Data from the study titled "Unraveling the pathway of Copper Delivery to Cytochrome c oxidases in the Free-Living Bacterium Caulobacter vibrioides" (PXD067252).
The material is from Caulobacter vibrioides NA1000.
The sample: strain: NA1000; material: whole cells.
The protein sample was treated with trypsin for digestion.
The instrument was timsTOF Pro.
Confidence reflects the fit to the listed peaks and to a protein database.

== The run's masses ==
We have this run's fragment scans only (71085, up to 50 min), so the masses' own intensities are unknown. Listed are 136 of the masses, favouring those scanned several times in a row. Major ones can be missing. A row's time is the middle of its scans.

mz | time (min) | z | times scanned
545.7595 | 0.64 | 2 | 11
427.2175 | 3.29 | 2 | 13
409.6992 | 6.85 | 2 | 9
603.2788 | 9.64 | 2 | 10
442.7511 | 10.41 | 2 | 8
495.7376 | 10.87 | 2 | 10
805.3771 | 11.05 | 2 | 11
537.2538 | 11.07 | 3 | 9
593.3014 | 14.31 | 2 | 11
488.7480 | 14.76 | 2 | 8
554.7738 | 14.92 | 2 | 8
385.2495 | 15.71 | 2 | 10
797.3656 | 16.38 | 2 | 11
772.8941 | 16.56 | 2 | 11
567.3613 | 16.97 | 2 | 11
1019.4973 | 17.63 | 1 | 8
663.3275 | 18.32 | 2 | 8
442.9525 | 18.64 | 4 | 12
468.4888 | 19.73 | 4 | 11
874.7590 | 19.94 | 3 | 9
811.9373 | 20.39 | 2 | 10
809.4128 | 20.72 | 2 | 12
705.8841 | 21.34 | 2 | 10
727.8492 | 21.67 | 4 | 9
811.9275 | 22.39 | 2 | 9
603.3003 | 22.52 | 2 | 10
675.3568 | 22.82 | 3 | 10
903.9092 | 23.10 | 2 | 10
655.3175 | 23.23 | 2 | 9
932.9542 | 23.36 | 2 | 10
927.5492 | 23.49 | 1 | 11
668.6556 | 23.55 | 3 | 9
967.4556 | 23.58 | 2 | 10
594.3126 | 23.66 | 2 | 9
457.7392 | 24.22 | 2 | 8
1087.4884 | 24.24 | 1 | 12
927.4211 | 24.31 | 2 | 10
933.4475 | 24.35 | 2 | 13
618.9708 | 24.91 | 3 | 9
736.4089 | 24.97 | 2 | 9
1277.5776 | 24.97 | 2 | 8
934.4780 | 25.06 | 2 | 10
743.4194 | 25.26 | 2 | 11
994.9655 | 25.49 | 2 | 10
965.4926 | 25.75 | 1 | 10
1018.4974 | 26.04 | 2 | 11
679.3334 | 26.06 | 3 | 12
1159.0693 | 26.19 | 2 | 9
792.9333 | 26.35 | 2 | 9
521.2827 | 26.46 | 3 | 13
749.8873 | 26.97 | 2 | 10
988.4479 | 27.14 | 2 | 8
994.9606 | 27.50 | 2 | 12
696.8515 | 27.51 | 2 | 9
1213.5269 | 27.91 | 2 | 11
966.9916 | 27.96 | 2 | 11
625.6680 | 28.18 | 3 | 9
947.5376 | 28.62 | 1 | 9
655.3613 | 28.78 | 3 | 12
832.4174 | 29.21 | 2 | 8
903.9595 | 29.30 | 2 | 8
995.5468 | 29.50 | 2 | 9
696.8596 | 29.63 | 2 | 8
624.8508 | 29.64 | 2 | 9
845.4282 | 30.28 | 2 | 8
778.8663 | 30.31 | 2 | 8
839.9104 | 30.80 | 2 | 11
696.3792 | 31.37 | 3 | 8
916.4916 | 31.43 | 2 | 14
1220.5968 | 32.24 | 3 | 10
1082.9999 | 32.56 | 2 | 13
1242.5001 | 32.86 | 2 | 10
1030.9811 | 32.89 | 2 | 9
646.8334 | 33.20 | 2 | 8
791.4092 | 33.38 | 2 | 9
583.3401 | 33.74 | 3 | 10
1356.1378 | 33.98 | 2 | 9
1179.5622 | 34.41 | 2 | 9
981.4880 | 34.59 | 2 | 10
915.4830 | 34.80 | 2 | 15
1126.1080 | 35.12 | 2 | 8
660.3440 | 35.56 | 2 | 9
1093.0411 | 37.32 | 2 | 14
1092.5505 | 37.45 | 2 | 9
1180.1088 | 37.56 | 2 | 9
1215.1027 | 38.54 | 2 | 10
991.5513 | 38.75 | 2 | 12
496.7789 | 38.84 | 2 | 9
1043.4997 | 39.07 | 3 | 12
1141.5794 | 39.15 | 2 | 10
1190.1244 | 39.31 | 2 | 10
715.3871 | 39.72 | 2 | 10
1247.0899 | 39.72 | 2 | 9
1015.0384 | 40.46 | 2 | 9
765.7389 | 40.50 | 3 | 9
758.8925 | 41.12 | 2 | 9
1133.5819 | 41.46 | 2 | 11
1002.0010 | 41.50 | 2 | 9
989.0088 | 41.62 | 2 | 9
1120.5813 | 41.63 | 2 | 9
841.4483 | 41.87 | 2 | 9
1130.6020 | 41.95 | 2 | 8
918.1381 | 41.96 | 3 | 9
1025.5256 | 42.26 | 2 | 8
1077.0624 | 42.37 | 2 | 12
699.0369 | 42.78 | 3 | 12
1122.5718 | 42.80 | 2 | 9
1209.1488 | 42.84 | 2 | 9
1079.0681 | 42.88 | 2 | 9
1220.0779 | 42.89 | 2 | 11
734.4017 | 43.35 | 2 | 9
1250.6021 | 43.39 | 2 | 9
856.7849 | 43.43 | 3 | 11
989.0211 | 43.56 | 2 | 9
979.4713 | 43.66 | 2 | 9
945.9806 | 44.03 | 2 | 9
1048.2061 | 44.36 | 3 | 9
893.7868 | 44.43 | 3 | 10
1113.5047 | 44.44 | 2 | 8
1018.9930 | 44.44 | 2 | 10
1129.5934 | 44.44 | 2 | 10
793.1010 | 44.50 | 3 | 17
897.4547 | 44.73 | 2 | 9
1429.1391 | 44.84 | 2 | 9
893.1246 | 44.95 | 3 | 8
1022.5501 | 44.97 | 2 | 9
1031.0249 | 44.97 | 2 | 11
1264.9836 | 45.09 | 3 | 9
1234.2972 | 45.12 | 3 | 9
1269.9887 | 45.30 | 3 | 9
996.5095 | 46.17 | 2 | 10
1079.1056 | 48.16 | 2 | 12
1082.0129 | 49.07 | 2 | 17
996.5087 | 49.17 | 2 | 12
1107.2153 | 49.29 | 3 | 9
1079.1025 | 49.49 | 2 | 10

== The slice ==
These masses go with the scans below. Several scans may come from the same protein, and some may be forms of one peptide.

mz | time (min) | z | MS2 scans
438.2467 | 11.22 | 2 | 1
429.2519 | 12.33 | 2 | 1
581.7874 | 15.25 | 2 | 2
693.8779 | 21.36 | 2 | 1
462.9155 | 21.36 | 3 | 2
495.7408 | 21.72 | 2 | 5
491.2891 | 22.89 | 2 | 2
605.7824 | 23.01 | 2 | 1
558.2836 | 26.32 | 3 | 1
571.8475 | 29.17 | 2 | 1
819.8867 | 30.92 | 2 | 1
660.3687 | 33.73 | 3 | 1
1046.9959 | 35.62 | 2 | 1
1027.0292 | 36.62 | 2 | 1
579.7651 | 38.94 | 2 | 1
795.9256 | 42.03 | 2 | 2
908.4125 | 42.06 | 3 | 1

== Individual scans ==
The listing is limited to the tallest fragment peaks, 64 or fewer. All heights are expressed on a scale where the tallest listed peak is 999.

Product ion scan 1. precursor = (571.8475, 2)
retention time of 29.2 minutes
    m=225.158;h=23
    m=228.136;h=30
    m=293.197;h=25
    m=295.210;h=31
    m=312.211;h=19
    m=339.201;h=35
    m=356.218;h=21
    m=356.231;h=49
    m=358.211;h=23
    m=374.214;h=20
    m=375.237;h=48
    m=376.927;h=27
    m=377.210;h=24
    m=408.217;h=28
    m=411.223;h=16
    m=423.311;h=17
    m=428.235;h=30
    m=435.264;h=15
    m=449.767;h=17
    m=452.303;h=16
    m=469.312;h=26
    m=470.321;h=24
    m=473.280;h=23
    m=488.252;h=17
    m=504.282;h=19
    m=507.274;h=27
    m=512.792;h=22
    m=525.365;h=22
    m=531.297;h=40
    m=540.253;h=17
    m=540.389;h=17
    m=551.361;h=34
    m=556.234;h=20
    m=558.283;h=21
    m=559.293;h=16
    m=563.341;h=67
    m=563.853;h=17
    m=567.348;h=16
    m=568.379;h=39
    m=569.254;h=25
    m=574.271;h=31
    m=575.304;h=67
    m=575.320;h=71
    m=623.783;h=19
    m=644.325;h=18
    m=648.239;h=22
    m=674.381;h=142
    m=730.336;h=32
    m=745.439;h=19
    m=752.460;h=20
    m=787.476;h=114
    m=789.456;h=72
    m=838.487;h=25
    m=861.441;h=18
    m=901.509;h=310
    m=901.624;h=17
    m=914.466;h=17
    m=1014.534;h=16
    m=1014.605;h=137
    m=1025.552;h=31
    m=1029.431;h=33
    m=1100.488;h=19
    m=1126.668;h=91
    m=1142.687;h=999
Leading candidate: KLNLVAQ[Deamidated]SIR - 99%
Labelled peaks:
* 225.158 = b2-NH3
* 339.201 = b3-NH3
* 356.231 = b3
* 358.211 = y3-NH3
* 375.237 = y3
* 469.312 = b4
* 504.282 = y4
* 540.389 = a5
* 551.361 = b5-NH3
* 558.283 = y5-NH3
* 563.341 = p-NH3++
* 568.379 = b5
* 575.320 = y5
* 674.381 = y6
* 787.476 = y7
* 838.487 = b8-NH3
* 901.509 = y8
* 1014.605 = y9

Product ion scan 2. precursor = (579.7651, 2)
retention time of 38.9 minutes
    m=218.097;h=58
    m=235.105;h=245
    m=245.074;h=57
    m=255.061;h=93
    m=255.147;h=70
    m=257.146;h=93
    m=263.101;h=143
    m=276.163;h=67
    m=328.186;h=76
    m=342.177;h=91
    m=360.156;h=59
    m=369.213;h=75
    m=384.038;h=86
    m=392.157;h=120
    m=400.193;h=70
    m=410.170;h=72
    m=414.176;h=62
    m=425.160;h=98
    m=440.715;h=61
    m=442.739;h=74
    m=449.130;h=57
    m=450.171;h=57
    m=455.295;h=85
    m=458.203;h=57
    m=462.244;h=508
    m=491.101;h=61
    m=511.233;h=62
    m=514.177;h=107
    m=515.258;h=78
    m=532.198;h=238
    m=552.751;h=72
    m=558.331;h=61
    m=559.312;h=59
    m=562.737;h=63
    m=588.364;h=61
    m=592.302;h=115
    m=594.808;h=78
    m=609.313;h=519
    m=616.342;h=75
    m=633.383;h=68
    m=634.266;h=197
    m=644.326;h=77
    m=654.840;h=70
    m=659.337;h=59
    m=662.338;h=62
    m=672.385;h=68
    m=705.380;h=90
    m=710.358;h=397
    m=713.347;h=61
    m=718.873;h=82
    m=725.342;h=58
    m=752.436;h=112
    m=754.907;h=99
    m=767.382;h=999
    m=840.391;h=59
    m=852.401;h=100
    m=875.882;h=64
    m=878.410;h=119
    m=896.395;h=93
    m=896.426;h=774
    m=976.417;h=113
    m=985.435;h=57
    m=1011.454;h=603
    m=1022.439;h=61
Leading candidate: FDEGTFWTR - 99%
Labelled peaks:
* 235.105 = a2
* 245.074 = int. DE
* 263.101 = b2
* 276.163 = y2
* 462.244 = y3
* 532.198 = b5-H2O
* 609.313 = y4
* 710.358 = y5
* 767.382 = y6
* 878.410 = y7-H2O
* 896.426 = y7
* 1011.454 = y8

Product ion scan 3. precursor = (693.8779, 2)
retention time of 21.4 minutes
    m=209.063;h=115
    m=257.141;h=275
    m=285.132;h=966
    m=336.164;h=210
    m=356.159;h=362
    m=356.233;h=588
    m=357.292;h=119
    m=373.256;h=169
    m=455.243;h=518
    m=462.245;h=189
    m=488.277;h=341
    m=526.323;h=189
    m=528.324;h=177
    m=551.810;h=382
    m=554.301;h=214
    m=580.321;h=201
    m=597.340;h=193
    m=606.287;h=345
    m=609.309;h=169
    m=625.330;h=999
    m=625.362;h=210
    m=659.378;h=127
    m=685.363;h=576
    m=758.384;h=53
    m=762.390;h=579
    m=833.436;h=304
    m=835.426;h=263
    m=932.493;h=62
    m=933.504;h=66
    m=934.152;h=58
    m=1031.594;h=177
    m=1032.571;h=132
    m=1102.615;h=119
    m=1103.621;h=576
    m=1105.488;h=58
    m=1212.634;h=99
Leading candidate: FHAVVAHHDVVR - 90%
Labelled peaks:
* 257.141 = a2
* 285.132 = b2
* 356.233 = y3-NH3
* 373.256 = y3
* 455.243 = b4
* 488.277 = y4
* 551.810 = y10++
* 554.301 = b5
* 625.330 = y5
* 685.363 = p-NH3++
* 762.390 = b7
* 833.436 = y7
* 932.493 = y8
* 933.504 = y8 isotope
* 1031.594 = y9
* 1102.615 = y10
* 1212.634 = b11

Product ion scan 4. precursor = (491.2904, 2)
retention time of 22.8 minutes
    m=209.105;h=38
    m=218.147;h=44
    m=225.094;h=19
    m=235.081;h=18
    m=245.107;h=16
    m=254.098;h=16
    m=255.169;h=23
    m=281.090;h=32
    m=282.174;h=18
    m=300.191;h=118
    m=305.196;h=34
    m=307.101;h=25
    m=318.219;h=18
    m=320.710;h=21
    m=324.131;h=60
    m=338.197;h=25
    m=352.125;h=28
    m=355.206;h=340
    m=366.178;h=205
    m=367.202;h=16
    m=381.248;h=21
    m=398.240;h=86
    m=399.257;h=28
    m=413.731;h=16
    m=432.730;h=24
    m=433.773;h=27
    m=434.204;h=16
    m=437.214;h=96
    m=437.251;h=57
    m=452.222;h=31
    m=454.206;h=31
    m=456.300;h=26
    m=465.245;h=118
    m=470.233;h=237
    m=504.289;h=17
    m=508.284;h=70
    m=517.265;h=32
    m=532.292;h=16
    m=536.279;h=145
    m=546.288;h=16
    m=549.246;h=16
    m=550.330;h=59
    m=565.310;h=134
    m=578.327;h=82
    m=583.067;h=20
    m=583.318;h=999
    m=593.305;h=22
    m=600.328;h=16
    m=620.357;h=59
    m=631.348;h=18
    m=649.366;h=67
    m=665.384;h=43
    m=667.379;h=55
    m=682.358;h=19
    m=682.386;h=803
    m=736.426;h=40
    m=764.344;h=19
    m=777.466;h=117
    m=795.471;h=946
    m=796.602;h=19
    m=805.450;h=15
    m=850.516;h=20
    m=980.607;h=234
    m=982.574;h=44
Leading candidate: SVLVIDHAK - 99%
Labelled peaks:
* 218.147 = y2
* 300.191 = b3
* 324.131 = int. DHA
* 355.206 = y3
* 366.178 = int. IDH
* 381.248 = b4-H2O
* 398.240 = y7++
* 399.257 = b4
* 437.214 = int. IDHA
* 452.222 = y4-H2O
* 465.245 = int. VIDH
* 470.233 = y4
* 565.310 = y5-H2O
* 583.318 = y5
* 682.386 = y6
* 777.466 = y7-H2O
* 795.471 = y7

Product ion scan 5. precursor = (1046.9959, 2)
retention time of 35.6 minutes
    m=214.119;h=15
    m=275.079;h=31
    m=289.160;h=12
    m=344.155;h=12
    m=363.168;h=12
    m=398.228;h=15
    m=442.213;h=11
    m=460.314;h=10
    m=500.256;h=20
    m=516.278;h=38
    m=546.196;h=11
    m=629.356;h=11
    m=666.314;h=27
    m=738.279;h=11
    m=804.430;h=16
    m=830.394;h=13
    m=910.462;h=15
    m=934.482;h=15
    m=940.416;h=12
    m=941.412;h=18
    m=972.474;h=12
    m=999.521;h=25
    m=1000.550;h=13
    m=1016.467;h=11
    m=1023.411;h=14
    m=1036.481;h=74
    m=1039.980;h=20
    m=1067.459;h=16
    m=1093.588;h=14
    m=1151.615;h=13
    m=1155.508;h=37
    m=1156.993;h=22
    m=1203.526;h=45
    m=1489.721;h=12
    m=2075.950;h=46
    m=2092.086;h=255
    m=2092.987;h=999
Leading candidate: C[Carbamidomethyl]NFTNTGASIHNFLSANPK - 90%
Labelled peaks:
* 275.079 = b2
* 516.278 = y5
* 629.356 = y6
* 738.279 = b6
* 1203.526 = b11

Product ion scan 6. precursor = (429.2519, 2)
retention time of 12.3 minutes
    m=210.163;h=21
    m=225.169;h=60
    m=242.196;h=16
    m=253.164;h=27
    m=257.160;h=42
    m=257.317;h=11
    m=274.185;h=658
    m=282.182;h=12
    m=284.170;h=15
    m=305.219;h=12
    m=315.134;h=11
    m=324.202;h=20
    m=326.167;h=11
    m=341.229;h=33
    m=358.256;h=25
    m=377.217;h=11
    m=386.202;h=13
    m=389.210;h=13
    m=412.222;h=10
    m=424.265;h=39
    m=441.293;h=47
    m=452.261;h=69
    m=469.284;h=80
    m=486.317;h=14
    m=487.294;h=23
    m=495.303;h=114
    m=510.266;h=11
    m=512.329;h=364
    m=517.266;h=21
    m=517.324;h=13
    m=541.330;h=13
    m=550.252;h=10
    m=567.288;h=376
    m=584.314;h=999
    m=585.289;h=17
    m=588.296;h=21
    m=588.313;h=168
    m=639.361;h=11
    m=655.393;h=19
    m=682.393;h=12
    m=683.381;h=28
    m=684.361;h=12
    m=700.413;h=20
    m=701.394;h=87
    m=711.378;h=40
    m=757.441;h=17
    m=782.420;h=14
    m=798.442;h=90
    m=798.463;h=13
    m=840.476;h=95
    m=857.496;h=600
Leading candidate: RIAQDVR - 99%
Labelled peaks:
* 242.196 = a2
* 253.164 = b2-NH3
* 257.160 = y2-NH3
* 274.185 = y2
* 324.202 = b3-NH3
* 341.229 = b3
* 389.210 = y3
* 441.293 = a4
* 452.261 = b4-NH3
* 469.284 = b4
* 517.266 = y4
* 567.288 = b5-NH3
* 584.314 = b5
* 588.313 = y5
* 683.381 = b6
* 684.361 = y6-NH3
* 701.394 = y6
* 857.496 = p

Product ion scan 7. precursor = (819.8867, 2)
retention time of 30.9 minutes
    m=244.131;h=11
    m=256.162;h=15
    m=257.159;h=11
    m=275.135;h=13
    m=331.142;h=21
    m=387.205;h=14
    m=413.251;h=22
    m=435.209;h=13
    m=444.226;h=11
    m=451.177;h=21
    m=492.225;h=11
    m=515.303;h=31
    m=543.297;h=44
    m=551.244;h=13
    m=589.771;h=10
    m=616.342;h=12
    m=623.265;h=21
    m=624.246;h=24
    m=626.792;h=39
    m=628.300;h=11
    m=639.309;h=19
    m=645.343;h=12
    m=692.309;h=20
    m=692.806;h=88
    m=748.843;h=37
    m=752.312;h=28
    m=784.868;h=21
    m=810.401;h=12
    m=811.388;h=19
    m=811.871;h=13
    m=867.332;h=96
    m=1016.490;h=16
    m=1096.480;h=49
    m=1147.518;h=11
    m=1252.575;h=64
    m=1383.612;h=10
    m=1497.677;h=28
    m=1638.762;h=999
Leading candidate: AALMGVTKDEMGEMR - 99%
Labelled peaks:
* 256.162 = b3
* 387.205 = b4
* 435.209 = y3
* 444.226 = b5
* 492.225 = y4
* 515.303 = a6
* 543.297 = b6
* 589.771 = y10-NH3++
* 623.265 = y5
* 626.792 = y11++
* 692.309 = y12++
* 748.843 = y13++
* 752.312 = y6
* 811.388 = p-NH3++
* 867.332 = y7
* 1016.490 = b10
* 1096.480 = y9
* 1252.575 = y11
* 1383.612 = y12
* 1638.762 = p

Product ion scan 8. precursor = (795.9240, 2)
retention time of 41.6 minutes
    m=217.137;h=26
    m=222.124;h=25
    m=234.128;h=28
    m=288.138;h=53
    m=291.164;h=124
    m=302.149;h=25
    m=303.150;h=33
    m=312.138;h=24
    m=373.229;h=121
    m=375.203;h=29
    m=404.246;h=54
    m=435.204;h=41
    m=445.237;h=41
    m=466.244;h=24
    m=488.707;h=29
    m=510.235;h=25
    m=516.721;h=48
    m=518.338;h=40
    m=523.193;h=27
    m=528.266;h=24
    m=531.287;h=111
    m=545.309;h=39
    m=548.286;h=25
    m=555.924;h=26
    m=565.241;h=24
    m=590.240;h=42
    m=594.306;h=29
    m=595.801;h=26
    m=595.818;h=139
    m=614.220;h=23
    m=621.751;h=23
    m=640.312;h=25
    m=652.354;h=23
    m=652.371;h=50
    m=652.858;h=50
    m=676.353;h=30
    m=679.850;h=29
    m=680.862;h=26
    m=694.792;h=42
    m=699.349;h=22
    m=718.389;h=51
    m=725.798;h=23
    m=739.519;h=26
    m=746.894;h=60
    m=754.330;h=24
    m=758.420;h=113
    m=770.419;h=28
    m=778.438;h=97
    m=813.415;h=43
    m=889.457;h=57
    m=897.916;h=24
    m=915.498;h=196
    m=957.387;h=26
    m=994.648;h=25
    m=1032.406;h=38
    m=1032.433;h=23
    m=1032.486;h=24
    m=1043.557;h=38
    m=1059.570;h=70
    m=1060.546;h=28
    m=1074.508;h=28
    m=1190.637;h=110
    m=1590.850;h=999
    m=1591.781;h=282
Leading candidate: VGMIFQHFNLLSGK - 99%
Labelled peaks:
* 288.138 = b3
* 291.164 = y3
* 302.149 = int. GMI
* 375.203 = int. FNL
* 404.246 = y4
* 548.286 = b5
* 594.306 = b10++
* 595.818 = y10++
* 652.354 = y11++
* 676.353 = b6
* 778.438 = y7
* 813.415 = b7
* 915.498 = y8
* 1043.557 = y9
* 1074.508 = b9
* 1190.637 = y10

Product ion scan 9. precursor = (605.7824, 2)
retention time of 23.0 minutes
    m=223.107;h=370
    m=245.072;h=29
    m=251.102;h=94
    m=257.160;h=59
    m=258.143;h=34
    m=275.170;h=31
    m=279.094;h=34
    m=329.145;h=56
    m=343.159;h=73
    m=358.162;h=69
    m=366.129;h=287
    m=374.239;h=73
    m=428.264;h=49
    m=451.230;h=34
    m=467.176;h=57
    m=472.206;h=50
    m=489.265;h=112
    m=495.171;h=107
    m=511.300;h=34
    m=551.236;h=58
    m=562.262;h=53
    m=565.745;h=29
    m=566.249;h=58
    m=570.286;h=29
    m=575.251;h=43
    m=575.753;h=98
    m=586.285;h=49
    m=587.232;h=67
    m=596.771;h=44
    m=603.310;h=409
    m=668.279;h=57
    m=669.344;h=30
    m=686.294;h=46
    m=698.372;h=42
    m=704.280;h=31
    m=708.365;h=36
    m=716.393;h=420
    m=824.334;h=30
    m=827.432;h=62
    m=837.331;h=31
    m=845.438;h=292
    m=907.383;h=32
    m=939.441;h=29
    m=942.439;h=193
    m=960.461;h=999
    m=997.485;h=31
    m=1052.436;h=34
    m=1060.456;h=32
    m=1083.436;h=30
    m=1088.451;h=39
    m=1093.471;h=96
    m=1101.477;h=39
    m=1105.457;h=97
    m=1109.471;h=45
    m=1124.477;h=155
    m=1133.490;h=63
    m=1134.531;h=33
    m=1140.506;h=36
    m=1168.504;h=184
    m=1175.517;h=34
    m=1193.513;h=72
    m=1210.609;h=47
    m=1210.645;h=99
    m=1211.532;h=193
Leading candidate: SYDELNDVQK - 99%
Labelled peaks:
* 223.107 = a2
* 251.102 = b2
* 257.160 = y2-H2O
* 258.143 = y2-NH3
* 275.170 = y2
* 329.145 = int. NDV
* 343.159 = int. LND
* 358.162 = int. DEL
* 366.129 = b3
* 374.239 = y3
* 467.176 = a4
* 472.206 = int. DELN
* 489.265 = y4
* 495.171 = b4
* 562.262 = y9++
* 586.285 = y5-NH3
* 596.771 = p-H2O++
* 603.310 = y5
* 716.393 = y6
* 837.331 = b7
* 845.438 = y7
* 960.461 = y8

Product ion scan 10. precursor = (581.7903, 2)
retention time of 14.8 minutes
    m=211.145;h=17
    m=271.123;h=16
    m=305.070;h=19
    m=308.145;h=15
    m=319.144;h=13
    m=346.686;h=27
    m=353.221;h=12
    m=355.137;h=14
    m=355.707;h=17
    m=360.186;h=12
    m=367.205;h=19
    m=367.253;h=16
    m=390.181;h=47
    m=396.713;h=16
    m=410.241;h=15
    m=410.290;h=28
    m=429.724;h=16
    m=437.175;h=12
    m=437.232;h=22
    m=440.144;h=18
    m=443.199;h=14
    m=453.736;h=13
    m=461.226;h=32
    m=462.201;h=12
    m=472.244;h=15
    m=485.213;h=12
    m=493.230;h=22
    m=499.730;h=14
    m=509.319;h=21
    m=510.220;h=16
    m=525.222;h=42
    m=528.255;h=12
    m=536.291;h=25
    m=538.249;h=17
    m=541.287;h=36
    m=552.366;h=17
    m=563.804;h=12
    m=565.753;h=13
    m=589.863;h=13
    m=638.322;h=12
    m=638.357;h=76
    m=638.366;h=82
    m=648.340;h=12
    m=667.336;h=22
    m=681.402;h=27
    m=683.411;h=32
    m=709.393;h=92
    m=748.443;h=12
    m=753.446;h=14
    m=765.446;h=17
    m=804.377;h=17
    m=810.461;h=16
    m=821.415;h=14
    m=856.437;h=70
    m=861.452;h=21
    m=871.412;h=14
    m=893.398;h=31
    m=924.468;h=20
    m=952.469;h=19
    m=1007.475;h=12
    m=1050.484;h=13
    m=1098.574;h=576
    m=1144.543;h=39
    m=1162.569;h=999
Leading candidate: RLPAAEAM[Oxidation]C[Carbamidomethyl]K - 90%
Labelled peaks:
* 346.686 = b7-NH3++
* 390.181 = y3-CH4SO
* 499.730 = b9-H2O++
* 509.319 = b5
* 525.222 = y4
* 638.366 = b6
* 709.393 = b7
* 856.437 = b8
* 893.398 = y8
* 952.469 = b9-CH4SO
* 1162.569 = p

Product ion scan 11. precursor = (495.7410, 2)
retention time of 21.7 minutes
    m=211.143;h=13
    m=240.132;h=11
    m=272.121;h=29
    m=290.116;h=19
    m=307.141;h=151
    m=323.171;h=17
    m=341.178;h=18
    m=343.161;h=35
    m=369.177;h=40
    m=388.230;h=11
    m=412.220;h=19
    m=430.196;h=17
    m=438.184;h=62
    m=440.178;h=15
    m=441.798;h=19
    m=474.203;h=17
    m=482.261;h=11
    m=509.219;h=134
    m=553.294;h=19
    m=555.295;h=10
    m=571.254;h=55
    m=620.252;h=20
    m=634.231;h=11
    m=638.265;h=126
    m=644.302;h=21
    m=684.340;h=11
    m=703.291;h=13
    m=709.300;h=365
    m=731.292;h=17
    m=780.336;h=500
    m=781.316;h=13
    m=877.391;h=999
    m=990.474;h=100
Leading candidate: LPAAEAMC[Carbamidomethyl]K - 99%
Labelled peaks:
* 211.143 = b2
* 240.132 = int. PAA
* 272.121 = int. AAE
* 290.116 = y2-NH3
* 307.141 = y2
* 343.161 = int. AAEA
* 369.177 = int. PAAE
* 430.196 = y8-H2O++
* 438.184 = y3
* 482.261 = b5
* 509.219 = y4
* 553.294 = b6
* 571.254 = int. PAAEAM
* 620.252 = y5-H2O
* 638.265 = y5
* 684.340 = b7
* 709.300 = y6
* 780.336 = y7
* 877.391 = y8
* 990.474 = p

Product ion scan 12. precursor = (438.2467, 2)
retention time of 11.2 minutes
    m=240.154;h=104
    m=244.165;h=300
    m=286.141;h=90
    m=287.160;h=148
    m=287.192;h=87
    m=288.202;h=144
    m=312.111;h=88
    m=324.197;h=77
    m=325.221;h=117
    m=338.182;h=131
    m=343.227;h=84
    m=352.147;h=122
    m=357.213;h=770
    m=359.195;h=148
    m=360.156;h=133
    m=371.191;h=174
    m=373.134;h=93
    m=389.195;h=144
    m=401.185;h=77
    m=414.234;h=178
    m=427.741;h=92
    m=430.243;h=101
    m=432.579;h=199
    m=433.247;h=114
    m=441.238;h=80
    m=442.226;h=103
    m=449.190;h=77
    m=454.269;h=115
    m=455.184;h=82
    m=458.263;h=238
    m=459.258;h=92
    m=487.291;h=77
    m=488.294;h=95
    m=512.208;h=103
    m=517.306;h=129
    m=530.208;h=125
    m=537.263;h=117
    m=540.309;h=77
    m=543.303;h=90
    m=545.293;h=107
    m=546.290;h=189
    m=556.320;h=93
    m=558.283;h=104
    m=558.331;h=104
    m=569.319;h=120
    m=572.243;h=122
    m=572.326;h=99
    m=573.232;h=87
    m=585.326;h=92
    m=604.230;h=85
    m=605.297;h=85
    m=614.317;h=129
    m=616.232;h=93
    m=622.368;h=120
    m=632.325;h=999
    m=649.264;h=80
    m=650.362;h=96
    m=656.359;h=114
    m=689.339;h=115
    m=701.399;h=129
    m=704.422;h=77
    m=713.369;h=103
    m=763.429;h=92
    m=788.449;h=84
Leading candidate: SSTLKDPK - 90%
Labelled peaks:
* 244.165 = y2
* 357.213 = int. LKD
* 359.195 = y3
* 371.191 = b4-H2O
* 389.195 = b4
* 454.269 = int. LKDP
* 458.263 = int. TLKD
* 487.291 = y4
* 517.306 = b5
* 614.317 = b6-H2O
* 632.325 = b6
* 788.449 = y7

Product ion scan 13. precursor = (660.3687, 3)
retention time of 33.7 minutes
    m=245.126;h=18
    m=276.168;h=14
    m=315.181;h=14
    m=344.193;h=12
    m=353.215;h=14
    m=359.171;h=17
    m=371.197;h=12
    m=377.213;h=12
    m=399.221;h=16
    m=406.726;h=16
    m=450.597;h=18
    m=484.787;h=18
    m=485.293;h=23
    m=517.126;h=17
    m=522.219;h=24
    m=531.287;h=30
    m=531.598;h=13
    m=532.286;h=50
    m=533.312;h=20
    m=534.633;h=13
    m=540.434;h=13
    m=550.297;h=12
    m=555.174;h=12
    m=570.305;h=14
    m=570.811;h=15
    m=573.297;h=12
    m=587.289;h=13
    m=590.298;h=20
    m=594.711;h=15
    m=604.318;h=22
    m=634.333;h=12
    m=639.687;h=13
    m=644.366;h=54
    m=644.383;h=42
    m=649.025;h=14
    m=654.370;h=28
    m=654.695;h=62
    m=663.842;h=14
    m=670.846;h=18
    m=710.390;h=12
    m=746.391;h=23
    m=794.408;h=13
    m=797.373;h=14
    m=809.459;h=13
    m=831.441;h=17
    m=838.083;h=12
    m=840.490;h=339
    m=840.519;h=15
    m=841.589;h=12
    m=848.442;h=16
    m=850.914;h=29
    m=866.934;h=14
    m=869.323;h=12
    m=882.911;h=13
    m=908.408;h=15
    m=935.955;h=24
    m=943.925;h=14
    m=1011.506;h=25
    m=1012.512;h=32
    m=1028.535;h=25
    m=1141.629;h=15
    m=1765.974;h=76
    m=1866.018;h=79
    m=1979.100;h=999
Leading candidate: LTFKGEATYKPVLGEVAR - 90%
Labelled peaks:
* 344.193 = b3-H2O
* 377.213 = int. TFK
* 399.221 = int. VLGE
* 484.787 = y9++
* 531.287 = y5
* 570.305 = b10++
* 570.811 = b10++ isotope
* 644.366 = y6
* 654.370 = p-H2O+++
* 654.695 = p-NH3+++
* 809.459 = y15++
* 831.441 = b8-NH3
* 840.490 = y8
* 848.442 = b8
* 1011.506 = b9
* 1012.512 = b9 isotope
* 1866.018 = y17

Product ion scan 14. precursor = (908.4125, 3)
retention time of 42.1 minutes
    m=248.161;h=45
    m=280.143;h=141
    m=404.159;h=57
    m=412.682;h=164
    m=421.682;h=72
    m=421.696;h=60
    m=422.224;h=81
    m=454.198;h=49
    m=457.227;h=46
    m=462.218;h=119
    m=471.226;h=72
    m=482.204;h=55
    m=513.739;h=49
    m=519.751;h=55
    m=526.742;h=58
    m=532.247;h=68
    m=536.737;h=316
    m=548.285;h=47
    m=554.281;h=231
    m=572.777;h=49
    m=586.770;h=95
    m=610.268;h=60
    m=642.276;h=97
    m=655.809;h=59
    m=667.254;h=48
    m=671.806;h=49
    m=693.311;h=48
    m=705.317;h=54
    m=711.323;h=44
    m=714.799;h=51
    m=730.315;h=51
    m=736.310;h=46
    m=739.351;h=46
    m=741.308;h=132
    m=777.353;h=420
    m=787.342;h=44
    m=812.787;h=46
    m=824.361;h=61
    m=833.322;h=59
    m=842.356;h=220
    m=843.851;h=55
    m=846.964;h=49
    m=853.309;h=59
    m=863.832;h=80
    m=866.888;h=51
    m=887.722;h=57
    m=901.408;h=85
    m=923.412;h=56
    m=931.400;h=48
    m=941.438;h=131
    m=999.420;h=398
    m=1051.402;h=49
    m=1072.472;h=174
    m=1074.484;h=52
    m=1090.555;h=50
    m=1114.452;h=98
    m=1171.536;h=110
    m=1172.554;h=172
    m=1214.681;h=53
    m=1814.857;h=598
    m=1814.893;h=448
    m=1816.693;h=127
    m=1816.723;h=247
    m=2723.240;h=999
Leading candidate: AAHAAGMMTVMVPDILDPNEEMHDK - 90%
Labelled peaks:
* 280.143 = b3
* 412.682 = b9-H2O++
* 421.682 = b9++
* 457.227 = int. DILD
* 462.218 = b10-H2O++
* 471.226 = b10++
* 536.737 = b11++
* 554.281 = int. PDILD
* 610.268 = b7
* 741.308 = b8
* 824.361 = b9-H2O
* 842.356 = b9
* 923.412 = b10-H2O
* 941.438 = b10
* 999.420 = y8
* 1072.472 = b11
* 1114.452 = y9
* 1171.536 = b12

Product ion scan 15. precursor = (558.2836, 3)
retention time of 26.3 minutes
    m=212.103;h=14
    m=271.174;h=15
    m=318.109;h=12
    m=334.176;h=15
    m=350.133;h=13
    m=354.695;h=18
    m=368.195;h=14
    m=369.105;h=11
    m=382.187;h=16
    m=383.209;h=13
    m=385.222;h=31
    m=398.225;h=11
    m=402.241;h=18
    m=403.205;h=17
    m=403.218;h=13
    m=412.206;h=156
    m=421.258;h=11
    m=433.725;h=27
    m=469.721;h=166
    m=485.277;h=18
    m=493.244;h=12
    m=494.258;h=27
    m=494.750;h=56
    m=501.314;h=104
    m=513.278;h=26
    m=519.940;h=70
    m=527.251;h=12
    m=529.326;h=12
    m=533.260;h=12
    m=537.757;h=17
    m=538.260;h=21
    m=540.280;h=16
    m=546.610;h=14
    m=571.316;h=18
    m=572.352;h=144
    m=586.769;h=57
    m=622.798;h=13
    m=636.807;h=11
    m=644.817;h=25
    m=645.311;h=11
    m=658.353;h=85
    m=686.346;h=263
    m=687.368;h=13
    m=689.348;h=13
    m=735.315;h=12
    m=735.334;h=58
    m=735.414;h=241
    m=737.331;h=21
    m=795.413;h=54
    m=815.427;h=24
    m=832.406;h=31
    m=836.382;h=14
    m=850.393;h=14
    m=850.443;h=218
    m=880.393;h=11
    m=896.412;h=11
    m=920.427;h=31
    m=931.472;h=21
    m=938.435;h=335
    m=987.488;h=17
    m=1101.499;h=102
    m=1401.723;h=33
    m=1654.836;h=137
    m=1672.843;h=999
Leading candidate: DRLTAEHDYAVNLR - 99%
Labelled peaks:
* 271.174 = y2-NH3
* 334.176 = int. YAV
* 350.133 = int. DYA
* 368.195 = b3-NH3
* 385.222 = b3
* 402.241 = y3
* 403.205 = b7-H2O++
* 412.206 = b7++
* 469.721 = b8++
* 494.258 = y8++
* 501.314 = y4
* 519.940 = y13+++
* 540.280 = b5-NH3
* 572.352 = y5
* 586.769 = b10++
* 644.817 = y11++
* 658.353 = a6
* 686.346 = b6
* 735.414 = y6
* 850.443 = y7
* 920.427 = b8-H2O
* 938.435 = b8
* 1101.499 = b9
* 1401.723 = y12
* 1672.843 = p

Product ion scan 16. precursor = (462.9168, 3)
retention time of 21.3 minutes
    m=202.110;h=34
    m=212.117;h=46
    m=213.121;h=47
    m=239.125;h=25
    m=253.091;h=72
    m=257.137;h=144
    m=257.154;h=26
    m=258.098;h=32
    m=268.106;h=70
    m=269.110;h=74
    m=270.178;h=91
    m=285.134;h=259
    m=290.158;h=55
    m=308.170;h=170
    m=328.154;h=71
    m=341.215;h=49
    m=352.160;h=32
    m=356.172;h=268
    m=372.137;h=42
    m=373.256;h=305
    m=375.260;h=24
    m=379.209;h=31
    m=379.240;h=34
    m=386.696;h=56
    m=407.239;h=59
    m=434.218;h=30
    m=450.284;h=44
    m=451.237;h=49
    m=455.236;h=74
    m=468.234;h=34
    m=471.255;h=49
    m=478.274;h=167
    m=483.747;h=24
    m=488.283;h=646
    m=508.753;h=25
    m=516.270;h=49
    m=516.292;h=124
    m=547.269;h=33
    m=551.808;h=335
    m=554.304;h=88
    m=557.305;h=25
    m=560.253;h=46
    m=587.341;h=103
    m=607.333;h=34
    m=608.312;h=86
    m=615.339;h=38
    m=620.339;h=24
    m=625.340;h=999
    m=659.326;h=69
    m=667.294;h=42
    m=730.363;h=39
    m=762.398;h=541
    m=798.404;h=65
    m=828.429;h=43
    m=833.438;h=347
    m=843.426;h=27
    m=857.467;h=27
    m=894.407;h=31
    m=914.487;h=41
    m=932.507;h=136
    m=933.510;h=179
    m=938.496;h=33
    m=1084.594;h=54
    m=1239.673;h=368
Same neutral mass as scan 3, in a different charge state and at about the same time. The peaks in common include that scan's b4, b5, b7, y3, y4, y7, y8 and y10++.
Leading candidate: FHAVVAHHDVVR - 99%
Labelled peaks:
* 253.091 = int. HD
* 257.137 = a2
* 285.134 = b2
* 308.170 = int. HAV
* 341.215 = int. AVVA
* 352.160 = int. HDV
* 356.172 = b3
* 373.256 = y3
* 407.239 = int. HAVV
* 455.236 = b4
* 471.255 = y4-NH3
* 488.283 = y4
* 516.292 = y9++
* 551.808 = y10++
* 554.304 = b5
* 607.333 = b6-H2O
* 608.312 = y5-NH3
* 620.339 = y11++
* 625.340 = b6
* 762.398 = b7
* 833.438 = y7
* 914.487 = y8-H2O
* 932.507 = y8
* 1084.594 = y10-H2O
* 1239.673 = y11

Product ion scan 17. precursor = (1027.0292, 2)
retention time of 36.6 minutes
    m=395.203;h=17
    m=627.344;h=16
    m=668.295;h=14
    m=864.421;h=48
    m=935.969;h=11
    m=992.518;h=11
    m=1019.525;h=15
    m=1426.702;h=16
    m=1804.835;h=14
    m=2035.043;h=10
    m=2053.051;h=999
Leading candidate: LASAVNAWTFKPVGSEGYR - 90%
Labelled peaks:
* 395.203 = y3
* 627.344 = b7
* 668.295 = y6
* 864.421 = y8
* 992.518 = y9
* 1426.702 = y12
* 2053.051 = p

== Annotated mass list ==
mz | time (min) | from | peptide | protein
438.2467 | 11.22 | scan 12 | SSTLKDPK | Oxidoreductase, GMC family (A0A0H3C6W7)
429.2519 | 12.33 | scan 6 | RIAQDVR | rplV
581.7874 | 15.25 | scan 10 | RLPAAEAM[Oxidation]C[Carbamidomethyl]K | rplV
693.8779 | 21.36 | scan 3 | FHAVVAHHDVVR | Phosphatase/phosphohexomutase family protein (A0A0H3C8E9)
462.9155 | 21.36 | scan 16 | FHAVVAHHDVVR | Phosphatase/phosphohexomutase family protein (A0A0H3C8E9)
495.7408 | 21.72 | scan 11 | LPAAEAMC[Carbamidomethyl]K | rplV
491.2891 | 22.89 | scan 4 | SVLVIDHAK | NAD(FAD)-utilizing dehydrogenase (A0A0H3C7P9)
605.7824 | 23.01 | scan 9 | SYDELNDVQK | Conserved hypothetical membrane protein (A0A0H3CBA6)
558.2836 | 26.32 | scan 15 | DRLTAEHDYAVNLR | Conserved hypothetical membrane protein (A0A0H3CBA6)
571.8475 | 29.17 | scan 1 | KLNLVAQ[Deamidated]SIR | rplV
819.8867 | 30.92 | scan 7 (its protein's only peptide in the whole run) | AALMGVTKDEMGEMR | Competence damage-inducible protein cinA (A0A0H3C9R4) (rests on one peptide)
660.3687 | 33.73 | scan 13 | LTFKGEATYKPVLGEVAR | metN
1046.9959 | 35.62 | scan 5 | C[Carbamidomethyl]NFTNTGASIHNFLSANPK | NAD(FAD)-utilizing dehydrogenase (A0A0H3C7P9)
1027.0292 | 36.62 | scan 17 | LASAVNAWTFKPVGSEGYR | NAD(FAD)-utilizing dehydrogenase (A0A0H3C7P9)
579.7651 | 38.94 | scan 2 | FDEGTFWTR | Conserved hypothetical membrane protein (A0A0H3CBA6)
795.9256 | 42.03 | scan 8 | VGMIFQHFNLLSGK | metN
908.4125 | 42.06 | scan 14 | AAHAAGMMTVMVPDILDPNEEMHDK | Phosphatase/phosphohexomutase family protein (A0A0H3C8E9)

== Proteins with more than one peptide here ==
- Scans 1, 6, 10 and 11: 4 peptides of Large ribosomal subunit protein uL22 (rplV, Q9A8U8). These scans cover residues 9-18, 28-37 and 54-60 of its 126 residues.
- Scans 2, 9 and 15: 3 peptides of Conserved hypothetical membrane protein (CCNA_03059, A0A0H3CBA6). These scans cover residues 17-26, 44-52 and 125-138 of its 185 residues.
- Scans 3, 14 and 16: 2 peptides of Phosphatase/phosphohexomutase family protein (CCNA_02181, A0A0H3C8E9). These scans cover residues 133-144 and 178-202 of its 221 residues.
- Scans 4, 5 and 17: 3 peptides of NAD(FAD)-utilizing dehydrogenase (CCNA_01545, A0A0H3C7P9). These scans cover residues 28-36, 50-68 and 316-334 of its 393 residues.
- Scans 8 and 13: 2 peptides of Methionine import ATP-binding protein MetN (metN, Q9A502). These scans cover residues 82-95 and 259-276 of its 332 residues.